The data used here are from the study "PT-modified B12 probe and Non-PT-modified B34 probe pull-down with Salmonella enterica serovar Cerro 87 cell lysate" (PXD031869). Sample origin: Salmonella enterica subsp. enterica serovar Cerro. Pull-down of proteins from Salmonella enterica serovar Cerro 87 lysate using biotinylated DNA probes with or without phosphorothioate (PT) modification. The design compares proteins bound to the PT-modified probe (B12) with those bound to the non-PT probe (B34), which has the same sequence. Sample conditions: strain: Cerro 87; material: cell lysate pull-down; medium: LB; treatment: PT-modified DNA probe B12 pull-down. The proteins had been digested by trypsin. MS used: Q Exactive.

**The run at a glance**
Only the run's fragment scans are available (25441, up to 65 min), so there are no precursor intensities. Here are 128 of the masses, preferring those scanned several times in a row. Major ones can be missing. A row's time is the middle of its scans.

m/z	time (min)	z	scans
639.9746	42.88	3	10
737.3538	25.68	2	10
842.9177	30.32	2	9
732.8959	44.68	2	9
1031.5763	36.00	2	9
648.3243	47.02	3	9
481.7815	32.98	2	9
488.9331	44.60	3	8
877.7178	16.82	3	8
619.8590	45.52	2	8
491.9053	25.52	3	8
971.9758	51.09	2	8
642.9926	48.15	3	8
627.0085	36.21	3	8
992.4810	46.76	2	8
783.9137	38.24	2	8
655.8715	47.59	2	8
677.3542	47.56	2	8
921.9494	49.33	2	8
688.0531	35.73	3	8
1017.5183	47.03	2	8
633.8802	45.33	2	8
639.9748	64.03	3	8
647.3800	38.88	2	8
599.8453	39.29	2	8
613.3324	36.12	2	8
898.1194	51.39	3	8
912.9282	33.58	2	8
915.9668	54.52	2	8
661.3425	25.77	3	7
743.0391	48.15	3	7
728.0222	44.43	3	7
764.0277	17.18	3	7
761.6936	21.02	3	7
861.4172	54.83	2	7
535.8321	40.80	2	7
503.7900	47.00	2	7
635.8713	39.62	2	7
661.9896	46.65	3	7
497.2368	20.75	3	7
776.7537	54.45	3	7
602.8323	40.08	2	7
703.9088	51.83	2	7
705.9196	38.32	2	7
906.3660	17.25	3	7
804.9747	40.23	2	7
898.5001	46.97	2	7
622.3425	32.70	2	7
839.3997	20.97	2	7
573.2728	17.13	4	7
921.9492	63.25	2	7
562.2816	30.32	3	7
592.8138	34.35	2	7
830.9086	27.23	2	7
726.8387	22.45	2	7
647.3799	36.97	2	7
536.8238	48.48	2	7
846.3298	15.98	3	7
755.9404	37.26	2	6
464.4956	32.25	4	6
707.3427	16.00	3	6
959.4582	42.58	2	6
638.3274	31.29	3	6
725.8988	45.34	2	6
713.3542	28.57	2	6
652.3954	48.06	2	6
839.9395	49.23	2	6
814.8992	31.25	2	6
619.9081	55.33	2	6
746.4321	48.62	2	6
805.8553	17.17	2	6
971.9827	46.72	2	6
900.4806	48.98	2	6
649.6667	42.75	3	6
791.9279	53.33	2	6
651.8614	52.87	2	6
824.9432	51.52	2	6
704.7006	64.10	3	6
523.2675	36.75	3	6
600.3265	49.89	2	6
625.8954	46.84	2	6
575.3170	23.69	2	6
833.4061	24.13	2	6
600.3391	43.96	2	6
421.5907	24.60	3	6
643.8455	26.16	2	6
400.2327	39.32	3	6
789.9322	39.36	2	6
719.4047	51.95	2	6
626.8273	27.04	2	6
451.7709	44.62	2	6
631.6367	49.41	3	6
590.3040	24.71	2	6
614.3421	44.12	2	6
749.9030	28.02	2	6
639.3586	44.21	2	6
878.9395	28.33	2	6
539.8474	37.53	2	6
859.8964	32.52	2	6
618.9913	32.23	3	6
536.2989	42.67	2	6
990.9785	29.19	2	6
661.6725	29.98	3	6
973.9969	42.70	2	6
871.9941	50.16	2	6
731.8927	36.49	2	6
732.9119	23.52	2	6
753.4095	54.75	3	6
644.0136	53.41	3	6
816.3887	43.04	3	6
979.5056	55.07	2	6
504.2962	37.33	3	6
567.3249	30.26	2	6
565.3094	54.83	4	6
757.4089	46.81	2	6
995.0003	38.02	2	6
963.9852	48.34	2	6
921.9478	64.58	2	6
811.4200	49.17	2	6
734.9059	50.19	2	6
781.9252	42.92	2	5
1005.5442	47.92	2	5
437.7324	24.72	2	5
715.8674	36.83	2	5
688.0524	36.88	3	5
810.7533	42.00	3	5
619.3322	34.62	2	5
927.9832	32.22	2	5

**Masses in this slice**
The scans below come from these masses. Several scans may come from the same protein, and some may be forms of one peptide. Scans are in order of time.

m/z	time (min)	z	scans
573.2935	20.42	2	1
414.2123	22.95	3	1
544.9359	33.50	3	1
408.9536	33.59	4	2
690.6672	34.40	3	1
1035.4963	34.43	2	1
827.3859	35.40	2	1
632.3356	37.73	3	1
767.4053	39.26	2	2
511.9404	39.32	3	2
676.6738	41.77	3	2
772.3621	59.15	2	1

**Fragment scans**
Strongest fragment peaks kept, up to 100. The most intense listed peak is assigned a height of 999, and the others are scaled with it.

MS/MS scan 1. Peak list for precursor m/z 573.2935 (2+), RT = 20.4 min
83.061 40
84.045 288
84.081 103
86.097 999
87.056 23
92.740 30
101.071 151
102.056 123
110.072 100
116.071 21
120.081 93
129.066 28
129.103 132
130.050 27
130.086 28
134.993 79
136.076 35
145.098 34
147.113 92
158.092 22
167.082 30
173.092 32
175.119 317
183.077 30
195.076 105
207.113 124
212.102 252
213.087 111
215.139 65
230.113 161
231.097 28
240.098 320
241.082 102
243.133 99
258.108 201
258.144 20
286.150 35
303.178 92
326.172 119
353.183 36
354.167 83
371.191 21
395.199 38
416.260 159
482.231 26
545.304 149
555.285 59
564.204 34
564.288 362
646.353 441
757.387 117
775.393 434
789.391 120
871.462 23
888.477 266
Top candidate: QEIETELQR, probability 0.99
Source protein: DNA phosphorothioation-dependent restriction protein DptF (dptF, E2D683)
Peak annotations: imm E-H2O (84.045), imm L/I (86.097), a1 (101.071), imm E (102.056), y1-NH3 (158.092), y1 (175.119), int(ET-H2O) (213.087), int(EI-CO) (215.139), a2 (230.113), int(ET) (231.097), b2-H2O (240.098), b2-NH3 (241.082), int(EI) (243.133), b2 (258.108), y2-NH3 (286.150), y2 (303.178), b3-H2O (353.183), b3-NH3 (354.167), b3 (371.191), y3 (416.260), y4 (545.304), precursor-H2O++ (564.288), y5 (646.353), y6-H2O (757.387), y6 (775.393), y7 (888.477)

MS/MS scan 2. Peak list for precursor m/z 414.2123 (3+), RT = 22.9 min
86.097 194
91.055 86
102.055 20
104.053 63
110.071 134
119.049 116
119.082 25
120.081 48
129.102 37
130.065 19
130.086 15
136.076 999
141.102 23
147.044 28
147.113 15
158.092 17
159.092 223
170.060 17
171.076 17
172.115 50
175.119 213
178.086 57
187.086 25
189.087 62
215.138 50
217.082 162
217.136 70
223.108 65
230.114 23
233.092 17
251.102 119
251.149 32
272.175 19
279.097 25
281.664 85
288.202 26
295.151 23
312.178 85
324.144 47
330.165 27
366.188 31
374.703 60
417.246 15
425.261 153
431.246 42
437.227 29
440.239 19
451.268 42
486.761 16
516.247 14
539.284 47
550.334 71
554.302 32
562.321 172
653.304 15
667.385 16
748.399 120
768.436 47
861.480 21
Top candidate: YSEIWHLHR, probability 0.99
Source protein: DNA phosphorothioation-dependent restriction protein DptF (dptF, E2D683)
Peak annotations: imm L/I (86.097), imm E (102.055), imm H (110.071), imm Y (136.076), y1-NH3 (158.092), imm W (159.092), y1 (175.119), int(SE-CO) (189.087), int(SE) (217.082), a2 (223.108), b2-H2O (233.092), b2 (251.102), int(HL) (251.149), y4++ (281.664), y2-NH3 (295.151), y2 (312.178), int(WH) (324.144), int(SEI) (330.165), y5-NH3++ (366.188), y5++ (374.703), y3 (425.261), y6++ (431.246), int(IWH) (437.227), y7-H2O++ (486.761), int(SEIW) (516.247), y8++ (539.284), y4 (562.321), y5 (748.399), y6 (861.480)

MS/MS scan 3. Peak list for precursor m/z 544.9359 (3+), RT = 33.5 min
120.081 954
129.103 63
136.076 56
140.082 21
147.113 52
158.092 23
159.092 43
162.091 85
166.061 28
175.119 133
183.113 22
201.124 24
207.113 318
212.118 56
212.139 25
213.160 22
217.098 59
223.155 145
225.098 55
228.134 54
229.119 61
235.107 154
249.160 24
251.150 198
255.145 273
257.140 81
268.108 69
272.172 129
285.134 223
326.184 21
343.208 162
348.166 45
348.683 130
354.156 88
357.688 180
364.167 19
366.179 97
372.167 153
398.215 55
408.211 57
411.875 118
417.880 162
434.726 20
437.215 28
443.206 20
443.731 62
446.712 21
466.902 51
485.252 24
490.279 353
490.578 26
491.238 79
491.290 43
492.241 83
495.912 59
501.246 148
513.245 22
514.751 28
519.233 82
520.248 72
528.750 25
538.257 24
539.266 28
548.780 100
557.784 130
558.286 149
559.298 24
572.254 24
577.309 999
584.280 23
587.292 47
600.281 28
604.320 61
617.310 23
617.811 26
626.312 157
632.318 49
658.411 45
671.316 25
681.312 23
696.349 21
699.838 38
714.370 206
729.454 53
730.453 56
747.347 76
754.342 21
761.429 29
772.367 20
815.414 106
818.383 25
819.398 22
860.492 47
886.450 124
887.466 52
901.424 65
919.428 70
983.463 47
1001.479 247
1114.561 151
Top candidate: FSFHLDATHSFAPR, probability 0.99
Source protein: DNA phosphorothioation-dependent restriction protein DptF (dptF, E2D683)
Peak annotations: imm F (120.081), y1-NH3 (158.092), y1 (175.119), int(LD-CO) (201.124), a2 (207.113), b2-H2O (217.098), int(HL-CO) (223.155), int(HS) (225.098), int(LD) (229.119), b2 (235.107), int(HL) (251.150), y2-NH3 (255.145), int(FH-CO) (257.140), y2 (272.172), int(FH) (285.134), y3-NH3 (326.184), y3 (343.208), y6-H2O++ (348.683), int(SFH-H2O) (354.156), y6++ (357.688), b3-H2O (364.167), int(HLD) (366.179), int(SFH) (372.167), int(FHL) (398.215), y7++ (408.211), y11+++ (417.880), y8-H2O++ (434.726), int(HLDA) (437.215), int(HSFA) (443.206), y8++ (443.731), y12+++ (466.902), int(SFHL) (485.252), y4 (490.279), a4 (491.238), y9-H2O++ (492.241), y13+++ (495.912), y9++ (501.246), int(FHLD) (513.245), b4 (519.233), b9++ (528.750), precursor-NH3+++ (539.266), y10-H2O++ (548.780), y10++ (557.784), y10++ 13C (558.286), y5-H2O (559.298), y5 (577.309), a5 (604.320), y11-H2O++ (617.310), y11-H2O++ 13C (617.811), y11++ (626.312), b5 (632.318), b12++ (681.312), y6-H2O (696.349), y12++ (699.838), y6 (714.370), b6 (747.347), y7 (815.414), b7 (818.383), y8 (886.450), b8-H2O (901.424), b8 (919.428), y9-H2O (983.463), y9 (1001.479), y10 (1114.561)

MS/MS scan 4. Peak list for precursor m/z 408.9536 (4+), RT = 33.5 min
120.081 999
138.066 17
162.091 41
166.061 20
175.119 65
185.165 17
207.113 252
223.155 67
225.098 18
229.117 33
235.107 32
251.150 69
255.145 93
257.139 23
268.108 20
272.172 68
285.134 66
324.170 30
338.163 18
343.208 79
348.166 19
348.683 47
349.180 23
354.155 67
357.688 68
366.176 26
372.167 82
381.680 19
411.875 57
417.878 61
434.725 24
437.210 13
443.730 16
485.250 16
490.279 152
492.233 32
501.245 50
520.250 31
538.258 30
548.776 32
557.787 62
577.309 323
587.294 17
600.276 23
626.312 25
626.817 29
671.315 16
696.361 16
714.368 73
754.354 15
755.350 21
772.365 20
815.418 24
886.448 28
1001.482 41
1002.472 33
The same neutral mass as scan 3, in a different charge state and at about the same time. Shared peaks include scan 3's y7, y8, y8++, y9, y9++, y10++, y11++ and y11+++.
Top candidate: FSFHLDATHSFAPR, probability 0.99
Source protein: DNA phosphorothioation-dependent restriction protein DptF (dptF, E2D683)
Peak annotations: imm F (120.081), y1 (175.119), a2 (207.113), int(HL-CO) (223.155), int(HS) (225.098), int(LD) (229.117), b2 (235.107), int(HL) (251.150), y2-NH3 (255.145), int(FH-CO) (257.139), y2 (272.172), int(FH) (285.134), y3 (343.208), y6-H2O++ (348.683), int(SFH-H2O) (354.155), y6++ (357.688), int(HLD) (366.176), int(SFH) (372.167), y11+++ (417.878), y8-H2O++ (434.725), y8++ (443.730), int(SFHL) (485.250), y4 (490.279), y9-H2O++ (492.233), y9++ (501.245), y10-H2O++ (548.776), y10++ (557.787), y5 (577.309), y11++ (626.312), y11++ 13C (626.817), y6-H2O (696.361), y6 (714.368), y7 (815.418), y8 (886.448), y9 (1001.482)

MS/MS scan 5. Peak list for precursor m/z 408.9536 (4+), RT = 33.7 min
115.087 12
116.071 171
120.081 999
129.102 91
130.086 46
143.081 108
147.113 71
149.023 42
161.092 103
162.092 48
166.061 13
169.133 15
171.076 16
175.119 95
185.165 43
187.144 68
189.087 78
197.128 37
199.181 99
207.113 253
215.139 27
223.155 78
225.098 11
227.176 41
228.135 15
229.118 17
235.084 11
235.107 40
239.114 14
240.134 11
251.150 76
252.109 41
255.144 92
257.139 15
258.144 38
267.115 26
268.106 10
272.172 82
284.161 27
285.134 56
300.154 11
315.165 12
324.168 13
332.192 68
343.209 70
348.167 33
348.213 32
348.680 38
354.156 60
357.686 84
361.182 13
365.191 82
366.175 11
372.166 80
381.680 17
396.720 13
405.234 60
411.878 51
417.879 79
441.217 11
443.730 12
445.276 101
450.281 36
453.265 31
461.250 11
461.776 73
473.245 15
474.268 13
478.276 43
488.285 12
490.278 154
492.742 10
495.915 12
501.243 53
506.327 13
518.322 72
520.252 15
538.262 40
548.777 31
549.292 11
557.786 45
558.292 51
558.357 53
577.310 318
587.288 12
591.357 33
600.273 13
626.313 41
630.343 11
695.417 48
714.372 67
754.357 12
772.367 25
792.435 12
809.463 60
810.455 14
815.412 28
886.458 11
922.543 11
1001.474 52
The same precursor as scan 4 and at about the same time. Shared peaks include that scan's y7, y8, y8++, y9, y9++, y10++, y11++ and y11+++.
Top candidate: FSFHLDATHSFAPR, probability 0.99
Source protein: DNA phosphorothioation-dependent restriction protein DptF (dptF, E2D683)
Peak annotations: imm F (120.081), y1 (175.119), a2 (207.113), int(HL-CO) (223.155), int(HS) (225.098), int(LD) (229.118), b2 (235.107), int(TH) (239.114), int(HL) (251.150), y2-NH3 (255.144), int(FH-CO) (257.139), y2 (272.172), int(FH) (285.134), int(LDA) (300.154), y3 (343.209), y6-H2O++ (348.680), int(SFH-H2O) (354.156), y6++ (357.686), int(HLD) (366.175), int(SFH) (372.166), y11+++ (417.879), y8++ (443.730), y4-NH3 (473.245), y4 (490.278), y13+++ (495.915), y9++ (501.243), y10-H2O++ (548.777), y10++ (557.786), y10++ 13C (558.292), y5 (577.310), y11++ (626.313), y6 (714.372), y7 (815.412), y8 (886.458), y9 (1001.474)

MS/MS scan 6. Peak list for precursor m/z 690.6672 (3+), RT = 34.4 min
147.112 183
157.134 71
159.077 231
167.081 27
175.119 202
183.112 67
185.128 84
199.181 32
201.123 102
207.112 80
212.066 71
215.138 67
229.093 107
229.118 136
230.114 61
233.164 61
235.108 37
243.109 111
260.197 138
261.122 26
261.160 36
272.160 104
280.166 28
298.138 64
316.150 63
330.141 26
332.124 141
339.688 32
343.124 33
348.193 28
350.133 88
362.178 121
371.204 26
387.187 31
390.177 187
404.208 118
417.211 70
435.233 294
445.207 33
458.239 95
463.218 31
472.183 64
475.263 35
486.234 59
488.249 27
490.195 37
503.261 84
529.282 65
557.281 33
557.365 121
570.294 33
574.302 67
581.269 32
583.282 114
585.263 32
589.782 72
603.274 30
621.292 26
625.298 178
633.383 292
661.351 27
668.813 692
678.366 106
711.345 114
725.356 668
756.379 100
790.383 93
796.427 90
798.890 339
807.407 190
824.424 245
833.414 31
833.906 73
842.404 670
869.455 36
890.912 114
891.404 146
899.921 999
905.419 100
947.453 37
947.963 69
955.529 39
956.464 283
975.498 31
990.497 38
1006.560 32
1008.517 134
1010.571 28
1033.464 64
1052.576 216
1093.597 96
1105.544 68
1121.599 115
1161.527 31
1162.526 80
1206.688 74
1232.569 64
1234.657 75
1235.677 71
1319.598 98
Top candidate: SAIDSFLSAQQDESRPYR, probability 0.99
Source protein: DNA phosphorothioation-dependent restriction protein DptF (dptF, E2D683)
Peak annotations: int(AI-CO) (157.134), b2 (159.077), y1 (175.119), int(LS-H2O) (183.112), int(AI) (185.128), int(LS) (201.123), int(SF-CO) (207.112), int(ID) (229.118), int(FL-CO) (233.164), int(SF) (235.108), int(PY) (261.122), int(FL) (261.160), b3 (272.160), int(IDS-H2O) (298.138), int(IDS) (316.150), int(DSF-H2O) (332.124), y5++ (339.688), int(SFL) (348.193), int(DSF) (350.133), b4 (387.187), y6++ (404.208), y3 (435.233), int(IDSF) (463.218), y4-NH3 (574.302), y9-NH3++ (581.269), y9++ (589.782), b6-H2O (603.274), b6 (621.292), y10++ (625.298), y11++ (668.813), y5 (678.366), y12++ (725.356), y6-NH3 (790.383), y13++ (798.890), y6 (807.407), y14++ (842.404), y15-H2O++ (890.912), y15-NH3++ (891.404), y15++ (899.921), y16-H2O++ (947.453), y16-H2O++ 13C (947.963), y16++ (956.464), y8-NH3 (1033.464), y9-NH3 (1161.527), y10-NH3 (1232.569), y11-NH3 (1319.598)

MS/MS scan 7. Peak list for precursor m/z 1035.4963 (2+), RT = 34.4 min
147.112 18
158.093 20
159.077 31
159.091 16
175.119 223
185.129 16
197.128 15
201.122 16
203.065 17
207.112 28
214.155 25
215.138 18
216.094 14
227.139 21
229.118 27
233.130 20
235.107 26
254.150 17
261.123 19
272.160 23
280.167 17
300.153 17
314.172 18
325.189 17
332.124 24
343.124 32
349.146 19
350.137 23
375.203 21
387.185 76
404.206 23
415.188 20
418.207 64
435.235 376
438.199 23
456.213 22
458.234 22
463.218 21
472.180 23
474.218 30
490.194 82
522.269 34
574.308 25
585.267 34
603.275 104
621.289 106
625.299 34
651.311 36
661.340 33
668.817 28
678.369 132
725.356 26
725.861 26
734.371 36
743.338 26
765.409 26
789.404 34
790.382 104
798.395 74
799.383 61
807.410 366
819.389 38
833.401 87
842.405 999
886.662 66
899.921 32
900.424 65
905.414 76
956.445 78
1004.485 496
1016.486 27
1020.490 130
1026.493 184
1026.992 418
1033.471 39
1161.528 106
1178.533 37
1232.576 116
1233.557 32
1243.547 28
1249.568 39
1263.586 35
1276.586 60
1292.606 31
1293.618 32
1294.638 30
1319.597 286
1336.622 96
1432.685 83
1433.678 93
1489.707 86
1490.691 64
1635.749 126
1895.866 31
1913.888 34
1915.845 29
Same neutral mass as scan 6, in a different charge state and at about the same time. The peaks in common include that scan's y3, y5, y6, y10++, y11++, y12++, y14++ and y15++.
Top candidate: SAIDSFLSAQQDESRPYR, probability 0.99
Source protein: DNA phosphorothioation-dependent restriction protein DptF (dptF, E2D683)
Peak annotations: y1-NH3 (158.093), b2 (159.077), y1 (175.119), int(AI) (185.129), int(LS) (201.122), int(DS) (203.065), int(SF-CO) (207.112), int(ID) (229.118), int(PY-CO) (233.130), int(SF) (235.107), b3-H2O (254.150), int(PY) (261.123), b3 (272.160), int(AID) (300.153), b4 (387.185), y3-NH3 (418.207), y3 (435.235), b5-H2O (456.213), int(IDSF) (463.218), b5 (474.218), y4-NH3 (574.308), b6-H2O (603.275), b6 (621.289), y10++ (625.299), y5-NH3 (661.340), y11++ (668.817), y5 (678.369), y12++ (725.356), y12++ 13C (725.861), b7 (734.371), y6-H2O (789.404), y6-NH3 (790.382), y6 (807.410), y14-H2O++ (833.401), y14++ (842.405), y15++ (899.921), y15++ 13C (900.424), y7-NH3 (905.414), b10 (1020.490), precursor-H2O++ (1026.493), precursor-NH3++ (1026.992), y8-NH3 (1033.471), y9-NH3 (1161.528), y10-NH3 (1232.576), b12 (1263.586), y11-NH3 (1319.597), y11 (1336.622), y12-NH3 (1432.685), y12-NH3 13C (1433.678), b15 (1635.749), b17 (1895.866)

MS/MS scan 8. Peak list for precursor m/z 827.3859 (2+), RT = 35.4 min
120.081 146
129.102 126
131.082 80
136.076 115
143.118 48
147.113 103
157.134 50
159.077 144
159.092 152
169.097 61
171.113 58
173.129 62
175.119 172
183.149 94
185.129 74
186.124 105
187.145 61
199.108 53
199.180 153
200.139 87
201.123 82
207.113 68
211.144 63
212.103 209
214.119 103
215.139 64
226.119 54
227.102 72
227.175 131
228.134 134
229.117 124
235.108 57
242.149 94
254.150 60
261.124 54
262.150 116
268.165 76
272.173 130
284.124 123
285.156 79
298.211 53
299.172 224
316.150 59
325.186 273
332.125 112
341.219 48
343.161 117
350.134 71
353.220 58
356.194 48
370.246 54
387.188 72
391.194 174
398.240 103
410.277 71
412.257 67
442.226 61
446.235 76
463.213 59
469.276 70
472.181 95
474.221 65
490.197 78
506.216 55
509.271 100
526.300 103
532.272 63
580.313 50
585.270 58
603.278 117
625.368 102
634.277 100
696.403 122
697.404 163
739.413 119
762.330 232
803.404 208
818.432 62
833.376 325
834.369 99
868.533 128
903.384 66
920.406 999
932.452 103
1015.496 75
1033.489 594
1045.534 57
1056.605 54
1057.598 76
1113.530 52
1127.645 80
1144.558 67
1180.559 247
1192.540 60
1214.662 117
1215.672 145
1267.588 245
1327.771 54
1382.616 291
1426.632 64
Compared with scan 7, this peptide measures about 416.22 Da lighter. Shared peaks include that scan's b2, b4, b5 and y1. Shifted by that mass: that scan's y5 to 262.150 (y2 here), y6 to 391.194 (y3 here), y11 to 920.406 (y8 here).
Top candidate: SAIDSFLSAQQDESR, probability 0.99
Source protein: DNA phosphorothioation-dependent restriction protein DptF (dptF, E2D683)
Peak annotations: imm F (120.081), a2 (131.082), b2 (159.077), y1 (175.119), b3-H2O (254.150), y2 (262.150), int(IDS) (316.150), int(DSF-H2O) (332.125), int(DSF) (350.134), b4 (387.188), y3 (391.194), b5 (474.221), y4 (506.216), b6-H2O (603.278), y5 (634.277), y6 (762.330), b8-H2O (803.404), y7 (833.376), y8-NH3 (903.384), y8 (920.406), y9 (1033.489), y10 (1180.559), y11 (1267.588), y12 (1382.616)

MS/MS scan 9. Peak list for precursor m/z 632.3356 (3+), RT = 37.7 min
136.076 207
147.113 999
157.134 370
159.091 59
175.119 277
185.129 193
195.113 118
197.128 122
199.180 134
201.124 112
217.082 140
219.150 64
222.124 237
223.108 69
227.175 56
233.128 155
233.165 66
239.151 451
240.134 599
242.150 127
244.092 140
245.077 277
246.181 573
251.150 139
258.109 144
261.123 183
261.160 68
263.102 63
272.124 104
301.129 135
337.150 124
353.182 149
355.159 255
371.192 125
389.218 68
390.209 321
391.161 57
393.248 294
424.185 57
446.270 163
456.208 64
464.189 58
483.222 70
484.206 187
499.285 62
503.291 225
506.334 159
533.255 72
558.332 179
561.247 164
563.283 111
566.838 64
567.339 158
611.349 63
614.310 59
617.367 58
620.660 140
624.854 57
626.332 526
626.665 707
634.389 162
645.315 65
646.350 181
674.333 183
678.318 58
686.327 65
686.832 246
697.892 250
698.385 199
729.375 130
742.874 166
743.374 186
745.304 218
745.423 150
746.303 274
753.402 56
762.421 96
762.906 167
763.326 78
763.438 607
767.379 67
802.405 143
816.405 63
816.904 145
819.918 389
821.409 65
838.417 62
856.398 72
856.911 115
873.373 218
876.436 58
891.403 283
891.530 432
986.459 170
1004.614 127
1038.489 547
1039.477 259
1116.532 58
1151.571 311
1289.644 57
Top candidate: QKDEFDQLKEQLFVK, probability 0.99
Source protein: DNA phosphorothioation-dependent restriction protein DptF (dptF, E2D683)
Peak annotations: y1 (147.113), y3++ (197.128), int(DE-CO) (217.082), int(LF-CO) (233.165), b2-H2O (239.151), b2-NH3 (240.134), int(QL) (242.150), int(DQ) (244.092), int(DE) (245.077), y2 (246.181), int(EQ) (258.109), int(LF) (261.160), int(FD) (263.102), int(EQL-H2O) (353.182), b3-NH3 (355.159), int(EQL) (371.192), int(QLF) (389.218), int(FDQ) (391.161), y3 (393.248), y7++ (446.270), b4-H2O (483.222), b4-NH3 (484.206), int(QLKE) (499.285), y4 (506.334), y9-NH3++ (558.332), y9++ (566.838), y5-NH3 (617.367), precursor-H2O+++ (626.332), precursor-NH3+++ (626.665), y5 (634.389), b11-H2O++ (686.327), b11-NH3++ (686.832), y11++ (697.892), b12-H2O++ (742.874), b12-NH3++ (743.374), b6-H2O (745.304), y6-H2O (745.423), b6-NH3 (746.303), y12-H2O++ (753.402), y12++ (762.421), b6 (763.326), y6 (763.438), b13-H2O++ (816.405), b13-NH3++ (816.904), y13++ (819.918), b7-H2O (873.373), y7 (891.530), b8-H2O (986.459), y8 (1004.614)

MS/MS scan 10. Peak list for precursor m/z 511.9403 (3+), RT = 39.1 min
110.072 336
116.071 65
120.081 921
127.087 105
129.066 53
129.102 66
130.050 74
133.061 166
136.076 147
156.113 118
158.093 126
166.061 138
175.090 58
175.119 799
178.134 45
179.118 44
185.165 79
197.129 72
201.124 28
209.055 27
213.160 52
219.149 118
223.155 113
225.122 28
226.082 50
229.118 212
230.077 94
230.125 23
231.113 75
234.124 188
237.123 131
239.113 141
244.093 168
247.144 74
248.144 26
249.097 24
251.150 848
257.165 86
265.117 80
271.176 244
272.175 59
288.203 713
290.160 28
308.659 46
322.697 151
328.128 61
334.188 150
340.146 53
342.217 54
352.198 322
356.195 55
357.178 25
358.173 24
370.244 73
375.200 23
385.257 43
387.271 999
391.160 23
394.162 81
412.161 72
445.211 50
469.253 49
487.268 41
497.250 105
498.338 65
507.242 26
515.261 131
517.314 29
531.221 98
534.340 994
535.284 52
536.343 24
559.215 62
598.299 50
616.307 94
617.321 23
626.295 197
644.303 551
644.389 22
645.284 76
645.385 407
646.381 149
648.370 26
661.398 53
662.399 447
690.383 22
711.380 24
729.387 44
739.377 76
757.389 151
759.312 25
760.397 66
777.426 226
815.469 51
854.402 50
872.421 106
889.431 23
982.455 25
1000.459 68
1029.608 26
Top candidate: LHTYELDQFVLR, probability 0.99
Source protein: DNA phosphorothioation-dependent restriction protein DptF (dptF, E2D683)
Peak annotations: imm H (110.072), imm F (120.081), imm Y (136.076), y1-NH3 (158.093), y1 (175.119), int(VL-CO) (185.165), int(LD-CO) (201.124), int(VL) (213.160), int(FV-CO) (219.149), a2 (223.155), int(LD) (229.118), int(TY-CO) (237.123), int(HT) (239.113), int(DQ) (244.093), int(FV) (247.144), b2 (251.150), int(TY) (265.117), y2-NH3 (271.176), y2 (288.203), b3-H2O (334.188), b3 (352.198), int(LDQ) (357.178), y3-NH3 (370.244), int(QFV) (375.200), y3 (387.271), int(DQF) (391.160), int(TYE) (394.162), a4 (487.268), b4-H2O (497.250), int(TYEL) (507.242), b4 (515.261), y4-NH3 (517.314), int(HTYE) (531.221), y4 (534.340), a5 (616.307), b5-H2O (626.295), b5 (644.303), y5 (662.399), b6-H2O (739.377), b6 (757.389), y6-NH3 (760.397), y6 (777.426), b7-H2O (854.402), b7 (872.421), b8-H2O (982.455)

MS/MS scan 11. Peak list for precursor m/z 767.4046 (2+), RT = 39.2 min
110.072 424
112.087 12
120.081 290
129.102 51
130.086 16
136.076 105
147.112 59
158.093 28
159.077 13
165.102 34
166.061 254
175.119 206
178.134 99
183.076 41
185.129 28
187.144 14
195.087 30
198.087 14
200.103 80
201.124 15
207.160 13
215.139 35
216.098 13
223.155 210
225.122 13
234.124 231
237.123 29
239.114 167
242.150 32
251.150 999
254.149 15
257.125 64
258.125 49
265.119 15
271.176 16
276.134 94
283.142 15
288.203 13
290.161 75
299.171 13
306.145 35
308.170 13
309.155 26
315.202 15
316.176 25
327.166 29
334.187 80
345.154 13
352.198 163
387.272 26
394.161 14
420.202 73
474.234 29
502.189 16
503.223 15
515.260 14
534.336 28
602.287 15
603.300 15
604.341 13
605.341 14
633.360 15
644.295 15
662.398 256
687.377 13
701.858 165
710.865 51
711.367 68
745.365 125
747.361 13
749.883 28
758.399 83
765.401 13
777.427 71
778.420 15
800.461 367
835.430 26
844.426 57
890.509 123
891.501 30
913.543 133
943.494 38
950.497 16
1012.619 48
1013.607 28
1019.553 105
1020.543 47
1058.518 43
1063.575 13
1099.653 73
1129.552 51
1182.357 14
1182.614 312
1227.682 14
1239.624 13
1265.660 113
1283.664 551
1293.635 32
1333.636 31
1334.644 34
Same neutral mass as scan 10, in a different charge state and at about the same time. The peaks in common include scan 10's b3, b4, y1, y2, y3, y4, y5 and y6.
Top candidate: LHTYELDQFVLR, probability 0.99
Source protein: DNA phosphorothioation-dependent restriction protein DptF (dptF, E2D683)
Peak annotations: imm H (110.072), imm R-NH3 (112.087), imm F (120.081), imm Y (136.076), y1-NH3 (158.093), y1 (175.119), a2 (223.155), int(TY-CO) (237.123), int(HT) (239.114), b2 (251.150), int(TY) (265.119), y2-NH3 (271.176), int(QF) (276.134), y2 (288.203), b3-H2O (334.187), b3 (352.198), y3 (387.272), int(TYE) (394.161), b4 (515.260), y4 (534.336), y5 (662.398), y11-H2O++ (701.858), y11++ (710.865), y11++ 13C (711.367), precursor-H2O++ (758.399), y6 (777.427), y7 (890.509), y8 (1019.553), y9 (1182.614), y10-H2O (1265.660), y10 (1283.664)

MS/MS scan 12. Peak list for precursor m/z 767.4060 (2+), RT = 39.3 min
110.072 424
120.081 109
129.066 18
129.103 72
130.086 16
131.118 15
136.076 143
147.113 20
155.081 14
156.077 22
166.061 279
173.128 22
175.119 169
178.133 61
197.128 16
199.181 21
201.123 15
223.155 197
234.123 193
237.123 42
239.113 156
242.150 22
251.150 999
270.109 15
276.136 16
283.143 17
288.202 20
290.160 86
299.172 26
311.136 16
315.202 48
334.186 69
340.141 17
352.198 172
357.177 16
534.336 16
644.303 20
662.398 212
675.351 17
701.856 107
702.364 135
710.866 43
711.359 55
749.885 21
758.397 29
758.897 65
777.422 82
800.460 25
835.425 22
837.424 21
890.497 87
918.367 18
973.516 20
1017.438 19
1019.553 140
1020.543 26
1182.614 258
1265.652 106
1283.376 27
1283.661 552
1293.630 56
The same neutral mass as scan 10, at another charge and at about the same time. Shared peaks include scan 10's b2, b3, b5, y1, y2, y4, y5 and y6.
Top candidate: LHTYELDQFVLR, probability 0.99
Source protein: DNA phosphorothioation-dependent restriction protein DptF (dptF, E2D683)
Peak annotations: imm H (110.072), imm F (120.081), imm Y (136.076), y1 (175.119), a2 (223.155), int(HT) (239.113), b2 (251.150), int(QF) (276.136), y2 (288.202), b3-H2O (334.186), b3 (352.198), int(LDQ) (357.177), y4 (534.336), b5 (644.303), y5 (662.398), y11-H2O++ (701.856), y11++ (710.866), precursor-H2O++ (758.397), precursor-NH3++ (758.897), y6 (777.422), y8 (1019.553), y9 (1182.614), y10-H2O (1265.652), y10 (1283.661)

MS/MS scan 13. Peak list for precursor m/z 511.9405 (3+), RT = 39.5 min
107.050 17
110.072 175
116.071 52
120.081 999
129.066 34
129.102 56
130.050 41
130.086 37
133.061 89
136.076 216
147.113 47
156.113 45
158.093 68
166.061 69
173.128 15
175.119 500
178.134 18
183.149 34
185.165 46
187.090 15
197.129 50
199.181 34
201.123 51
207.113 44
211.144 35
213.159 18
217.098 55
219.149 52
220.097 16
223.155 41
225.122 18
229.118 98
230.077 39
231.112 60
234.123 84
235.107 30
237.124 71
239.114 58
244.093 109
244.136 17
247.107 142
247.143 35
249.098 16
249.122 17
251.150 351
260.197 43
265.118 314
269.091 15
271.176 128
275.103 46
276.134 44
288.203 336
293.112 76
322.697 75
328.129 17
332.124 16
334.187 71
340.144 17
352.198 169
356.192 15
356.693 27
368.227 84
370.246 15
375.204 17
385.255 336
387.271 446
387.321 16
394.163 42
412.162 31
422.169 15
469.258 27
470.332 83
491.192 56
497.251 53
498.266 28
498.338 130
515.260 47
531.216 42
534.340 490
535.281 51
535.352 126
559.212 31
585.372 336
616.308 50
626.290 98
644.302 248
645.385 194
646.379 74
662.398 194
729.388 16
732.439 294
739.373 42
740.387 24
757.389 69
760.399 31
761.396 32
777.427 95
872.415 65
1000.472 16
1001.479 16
The same precursor as scan 10 and at about the same time. Shared peaks include scan 10's b6, b7, y1, y2, y3, y4, y5 and y6.
Top candidate: LHTYELDQFVLR, probability 0.99
Source protein: DNA phosphorothioation-dependent restriction protein DptF (dptF, E2D683)
Peak annotations: imm H (110.072), imm F (120.081), imm Y (136.076), y1-NH3 (158.093), y1 (175.119), int(VL-CO) (185.165), int(LD-CO) (201.123), int(VL) (213.159), int(FV-CO) (219.149), a2 (223.155), int(LD) (229.118), int(TY-CO) (237.124), int(HT) (239.114), int(DQ) (244.093), int(TY-H2O) (247.107), int(FV) (247.143), b2 (251.150), int(TY) (265.118), y2-NH3 (271.176), int(QF) (276.134), y2 (288.203), b3-H2O (334.187), b3 (352.198), y3-NH3 (370.246), int(QFV) (375.204), y3 (387.271), int(TYE) (394.163), b4-H2O (497.251), b4 (515.260), int(HTYE) (531.216), y4 (534.340), a5 (616.308), b5-H2O (626.290), b5 (644.302), y5 (662.398), a6 (729.388), b6-H2O (739.373), b6 (757.389), y6-NH3 (760.399), y6 (777.427), b7 (872.415), b8 (1000.472), b8 13C (1001.479)
Likely co-fragmented peptide: EYFSLPLR [z=2] - b2 (293.112), y3 (385.255), y4 (498.338), y5 (585.372), y6 (732.439)

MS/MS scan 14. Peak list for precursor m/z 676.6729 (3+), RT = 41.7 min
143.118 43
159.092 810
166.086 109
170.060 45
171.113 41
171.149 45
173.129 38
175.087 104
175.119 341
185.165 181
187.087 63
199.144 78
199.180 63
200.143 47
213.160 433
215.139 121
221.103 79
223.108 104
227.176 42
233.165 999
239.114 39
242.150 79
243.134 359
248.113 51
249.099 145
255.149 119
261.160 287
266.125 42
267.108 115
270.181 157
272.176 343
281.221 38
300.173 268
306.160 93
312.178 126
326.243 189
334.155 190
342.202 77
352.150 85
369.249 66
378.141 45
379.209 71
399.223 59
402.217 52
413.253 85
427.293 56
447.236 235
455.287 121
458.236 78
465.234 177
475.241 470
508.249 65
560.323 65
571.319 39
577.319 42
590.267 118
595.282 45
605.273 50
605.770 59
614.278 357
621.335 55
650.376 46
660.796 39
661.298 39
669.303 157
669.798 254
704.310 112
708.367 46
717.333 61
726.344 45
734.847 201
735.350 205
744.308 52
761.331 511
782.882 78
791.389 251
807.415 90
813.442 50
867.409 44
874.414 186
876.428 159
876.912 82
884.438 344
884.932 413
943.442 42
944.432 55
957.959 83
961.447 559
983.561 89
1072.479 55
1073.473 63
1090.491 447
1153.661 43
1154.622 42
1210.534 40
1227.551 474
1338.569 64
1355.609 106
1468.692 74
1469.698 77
Top candidate: LFWLLQHESLGNDYHR, probability 0.99
Source protein: DNA phosphorothioation-dependent restriction protein DptF (dptF, E2D683)
Peak annotations: int(LG-CO) (143.118), imm W (159.092), int(LG) (171.113), y1 (175.119), int(LL-CO) (199.180), int(LL) (227.176), a2 (233.165), int(HE-CO) (239.114), int(LQ) (242.150), int(HE-H2O) (249.099), b2 (261.160), int(QH) (266.125), int(HE) (267.108), int(WL-CO) (272.176), int(WL) (300.173), int(FW-CO) (306.160), y2 (312.178), int(FW) (334.155), int(LQH) (379.209), int(WLL) (413.253), b3 (447.236), y3 (475.241), int(LQHE) (508.249), b4 (560.323), y4 (590.267), y10-H2O++ (605.273), y10-NH3++ (605.770), y10++ (614.278), y11-H2O++ (669.303), y11-NH3++ (669.798), y5 (704.310), y12-NH3++ (726.344), y12++ (734.847), y12++ 13C (735.350), y6-NH3 (744.308), y6 (761.331), y13-NH3++ (782.882), y13++ (791.389), y7 (874.414), y14++ (884.438), y14++ 13C (884.932), y8-H2O (943.442), y15++ (957.959), y8 (961.447), y9-H2O (1072.479), y9-NH3 (1073.473), y9 (1090.491), y10-NH3 (1210.534), y10 (1227.551), y11-NH3 (1338.569), y11 (1355.609), y12 (1468.692), y12 13C (1469.698)

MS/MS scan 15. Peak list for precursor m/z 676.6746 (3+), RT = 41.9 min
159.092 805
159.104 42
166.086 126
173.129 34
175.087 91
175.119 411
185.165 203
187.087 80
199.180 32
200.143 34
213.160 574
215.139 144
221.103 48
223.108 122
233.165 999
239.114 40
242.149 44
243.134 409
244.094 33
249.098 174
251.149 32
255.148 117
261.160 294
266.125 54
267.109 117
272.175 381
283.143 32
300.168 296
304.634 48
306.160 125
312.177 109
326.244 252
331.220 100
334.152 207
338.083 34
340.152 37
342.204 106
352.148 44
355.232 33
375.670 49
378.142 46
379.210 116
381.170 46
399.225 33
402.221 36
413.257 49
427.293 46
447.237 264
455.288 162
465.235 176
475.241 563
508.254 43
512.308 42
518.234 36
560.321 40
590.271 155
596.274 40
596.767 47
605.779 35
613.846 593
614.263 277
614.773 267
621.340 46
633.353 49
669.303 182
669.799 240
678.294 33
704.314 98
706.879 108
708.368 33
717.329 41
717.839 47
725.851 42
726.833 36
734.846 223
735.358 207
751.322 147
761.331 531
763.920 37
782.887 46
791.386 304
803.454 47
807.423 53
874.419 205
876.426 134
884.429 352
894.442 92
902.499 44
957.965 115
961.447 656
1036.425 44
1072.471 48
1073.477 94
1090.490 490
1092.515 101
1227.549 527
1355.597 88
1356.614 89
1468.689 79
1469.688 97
Same precursor as scan 14 and at about the same time. The peaks in common include scan 14's y9, y10, y11, y12, y12++, y13++, y14++ and y15++.
Top candidate: LFWLLQHESLGNDYHR, probability 0.99
Source protein: DNA phosphorothioation-dependent restriction protein DptF (dptF, E2D683)
Peak annotations: imm W (159.092), y1 (175.119), a2 (233.165), int(HE-CO) (239.114), int(LQ) (242.149), int(HE-H2O) (249.098), b2 (261.160), int(QH) (266.125), int(HE) (267.109), int(WL-CO) (272.175), int(WL) (300.168), int(FW-CO) (306.160), y2 (312.177), int(FW) (334.152), int(LLQ) (355.232), int(LQH) (379.210), y6++ (381.170), int(WLL) (413.257), b3 (447.237), y3 (475.241), int(LQHE) (508.254), b4 (560.321), y4 (590.271), y11-H2O++ (669.303), y11-NH3++ (669.799), y5 (704.314), y12-H2O++ (725.851), y12++ (734.846), y6 (761.331), y13++ (791.386), y7 (874.419), y14++ (884.429), y15++ (957.965), y8 (961.447), y9-H2O (1072.471), y9 (1090.490), y10 (1227.549), y11 (1355.597), y12 (1468.689), y12 13C (1469.688)

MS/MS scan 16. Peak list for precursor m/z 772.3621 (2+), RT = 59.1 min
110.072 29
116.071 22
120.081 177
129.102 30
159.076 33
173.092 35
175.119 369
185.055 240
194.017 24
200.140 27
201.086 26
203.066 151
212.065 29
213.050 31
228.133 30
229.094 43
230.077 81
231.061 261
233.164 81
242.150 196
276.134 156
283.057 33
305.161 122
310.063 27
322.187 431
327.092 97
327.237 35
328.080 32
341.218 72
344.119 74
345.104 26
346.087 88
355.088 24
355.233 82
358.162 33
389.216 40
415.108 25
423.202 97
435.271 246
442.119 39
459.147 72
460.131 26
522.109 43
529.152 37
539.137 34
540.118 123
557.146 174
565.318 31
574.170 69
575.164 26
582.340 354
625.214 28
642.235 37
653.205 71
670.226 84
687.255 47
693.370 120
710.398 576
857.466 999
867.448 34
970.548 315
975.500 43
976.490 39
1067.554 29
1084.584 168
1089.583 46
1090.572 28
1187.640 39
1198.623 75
Top candidate: DDDNNLFQFIFR, probability 0.99
Source protein: DNA phosphorothioation-dependent restriction protein DptF (dptF, E2D683)
Peak annotations: imm F (120.081), y1 (175.119), int(NL-CO) (200.140), a2 (203.066), b2-H2O (213.050), int(NL) (228.133), int(NN) (229.094), int(DN) (230.077), b2 (231.061), int(FQ) (276.134), y2-NH3 (305.161), y2 (322.187), b3-H2O (328.080), int(DNN) (344.119), int(DDN) (345.104), b3 (346.087), int(LFQ) (389.216), int(FQF) (423.202), y3 (435.271), b4-H2O (442.119), int(DDNN) (459.147), b4 (460.131), b5-NH3 (557.146), y4-NH3 (565.318), b5 (574.170), y4 (582.340), b6-NH3 (670.226), b6 (687.255), y5-NH3 (693.370), y5 (710.398), y6 (857.466), y7 (970.548), y8 (1084.584)

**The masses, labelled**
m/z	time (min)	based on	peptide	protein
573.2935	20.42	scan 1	QEIETELQR	dptF
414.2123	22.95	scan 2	YSEIWHLHR	dptF
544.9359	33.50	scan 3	FSFHLDATHSFAPR	dptF
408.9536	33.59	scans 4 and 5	FSFHLDATHSFAPR	dptF
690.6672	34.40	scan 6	SAIDSFLSAQQDESRPYR	dptF
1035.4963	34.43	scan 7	SAIDSFLSAQQDESRPYR	dptF
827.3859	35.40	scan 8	SAIDSFLSAQQDESR	dptF
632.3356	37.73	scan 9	QKDEFDQLKEQLFVK	dptF
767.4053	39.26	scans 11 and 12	LHTYELDQFVLR	dptF
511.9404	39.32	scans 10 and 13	LHTYELDQFVLR	dptF
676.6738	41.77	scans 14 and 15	LFWLLQHESLGNDYHR	dptF
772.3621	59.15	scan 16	DDDNNLFQFIFR	dptF

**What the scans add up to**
- Scans 1, 2, 3, 4, 5, 6, 7, 8, 9, 10, 11, 12, 13, 14, 15 and 16: 9 peptides of DNA phosphorothioation-dependent restriction protein DptF (dptF, E2D683). These scans cover residues 28-51, 89-102, 148-165, 202-213, 298-309, 349-364 and 378-386 of its 549 residues.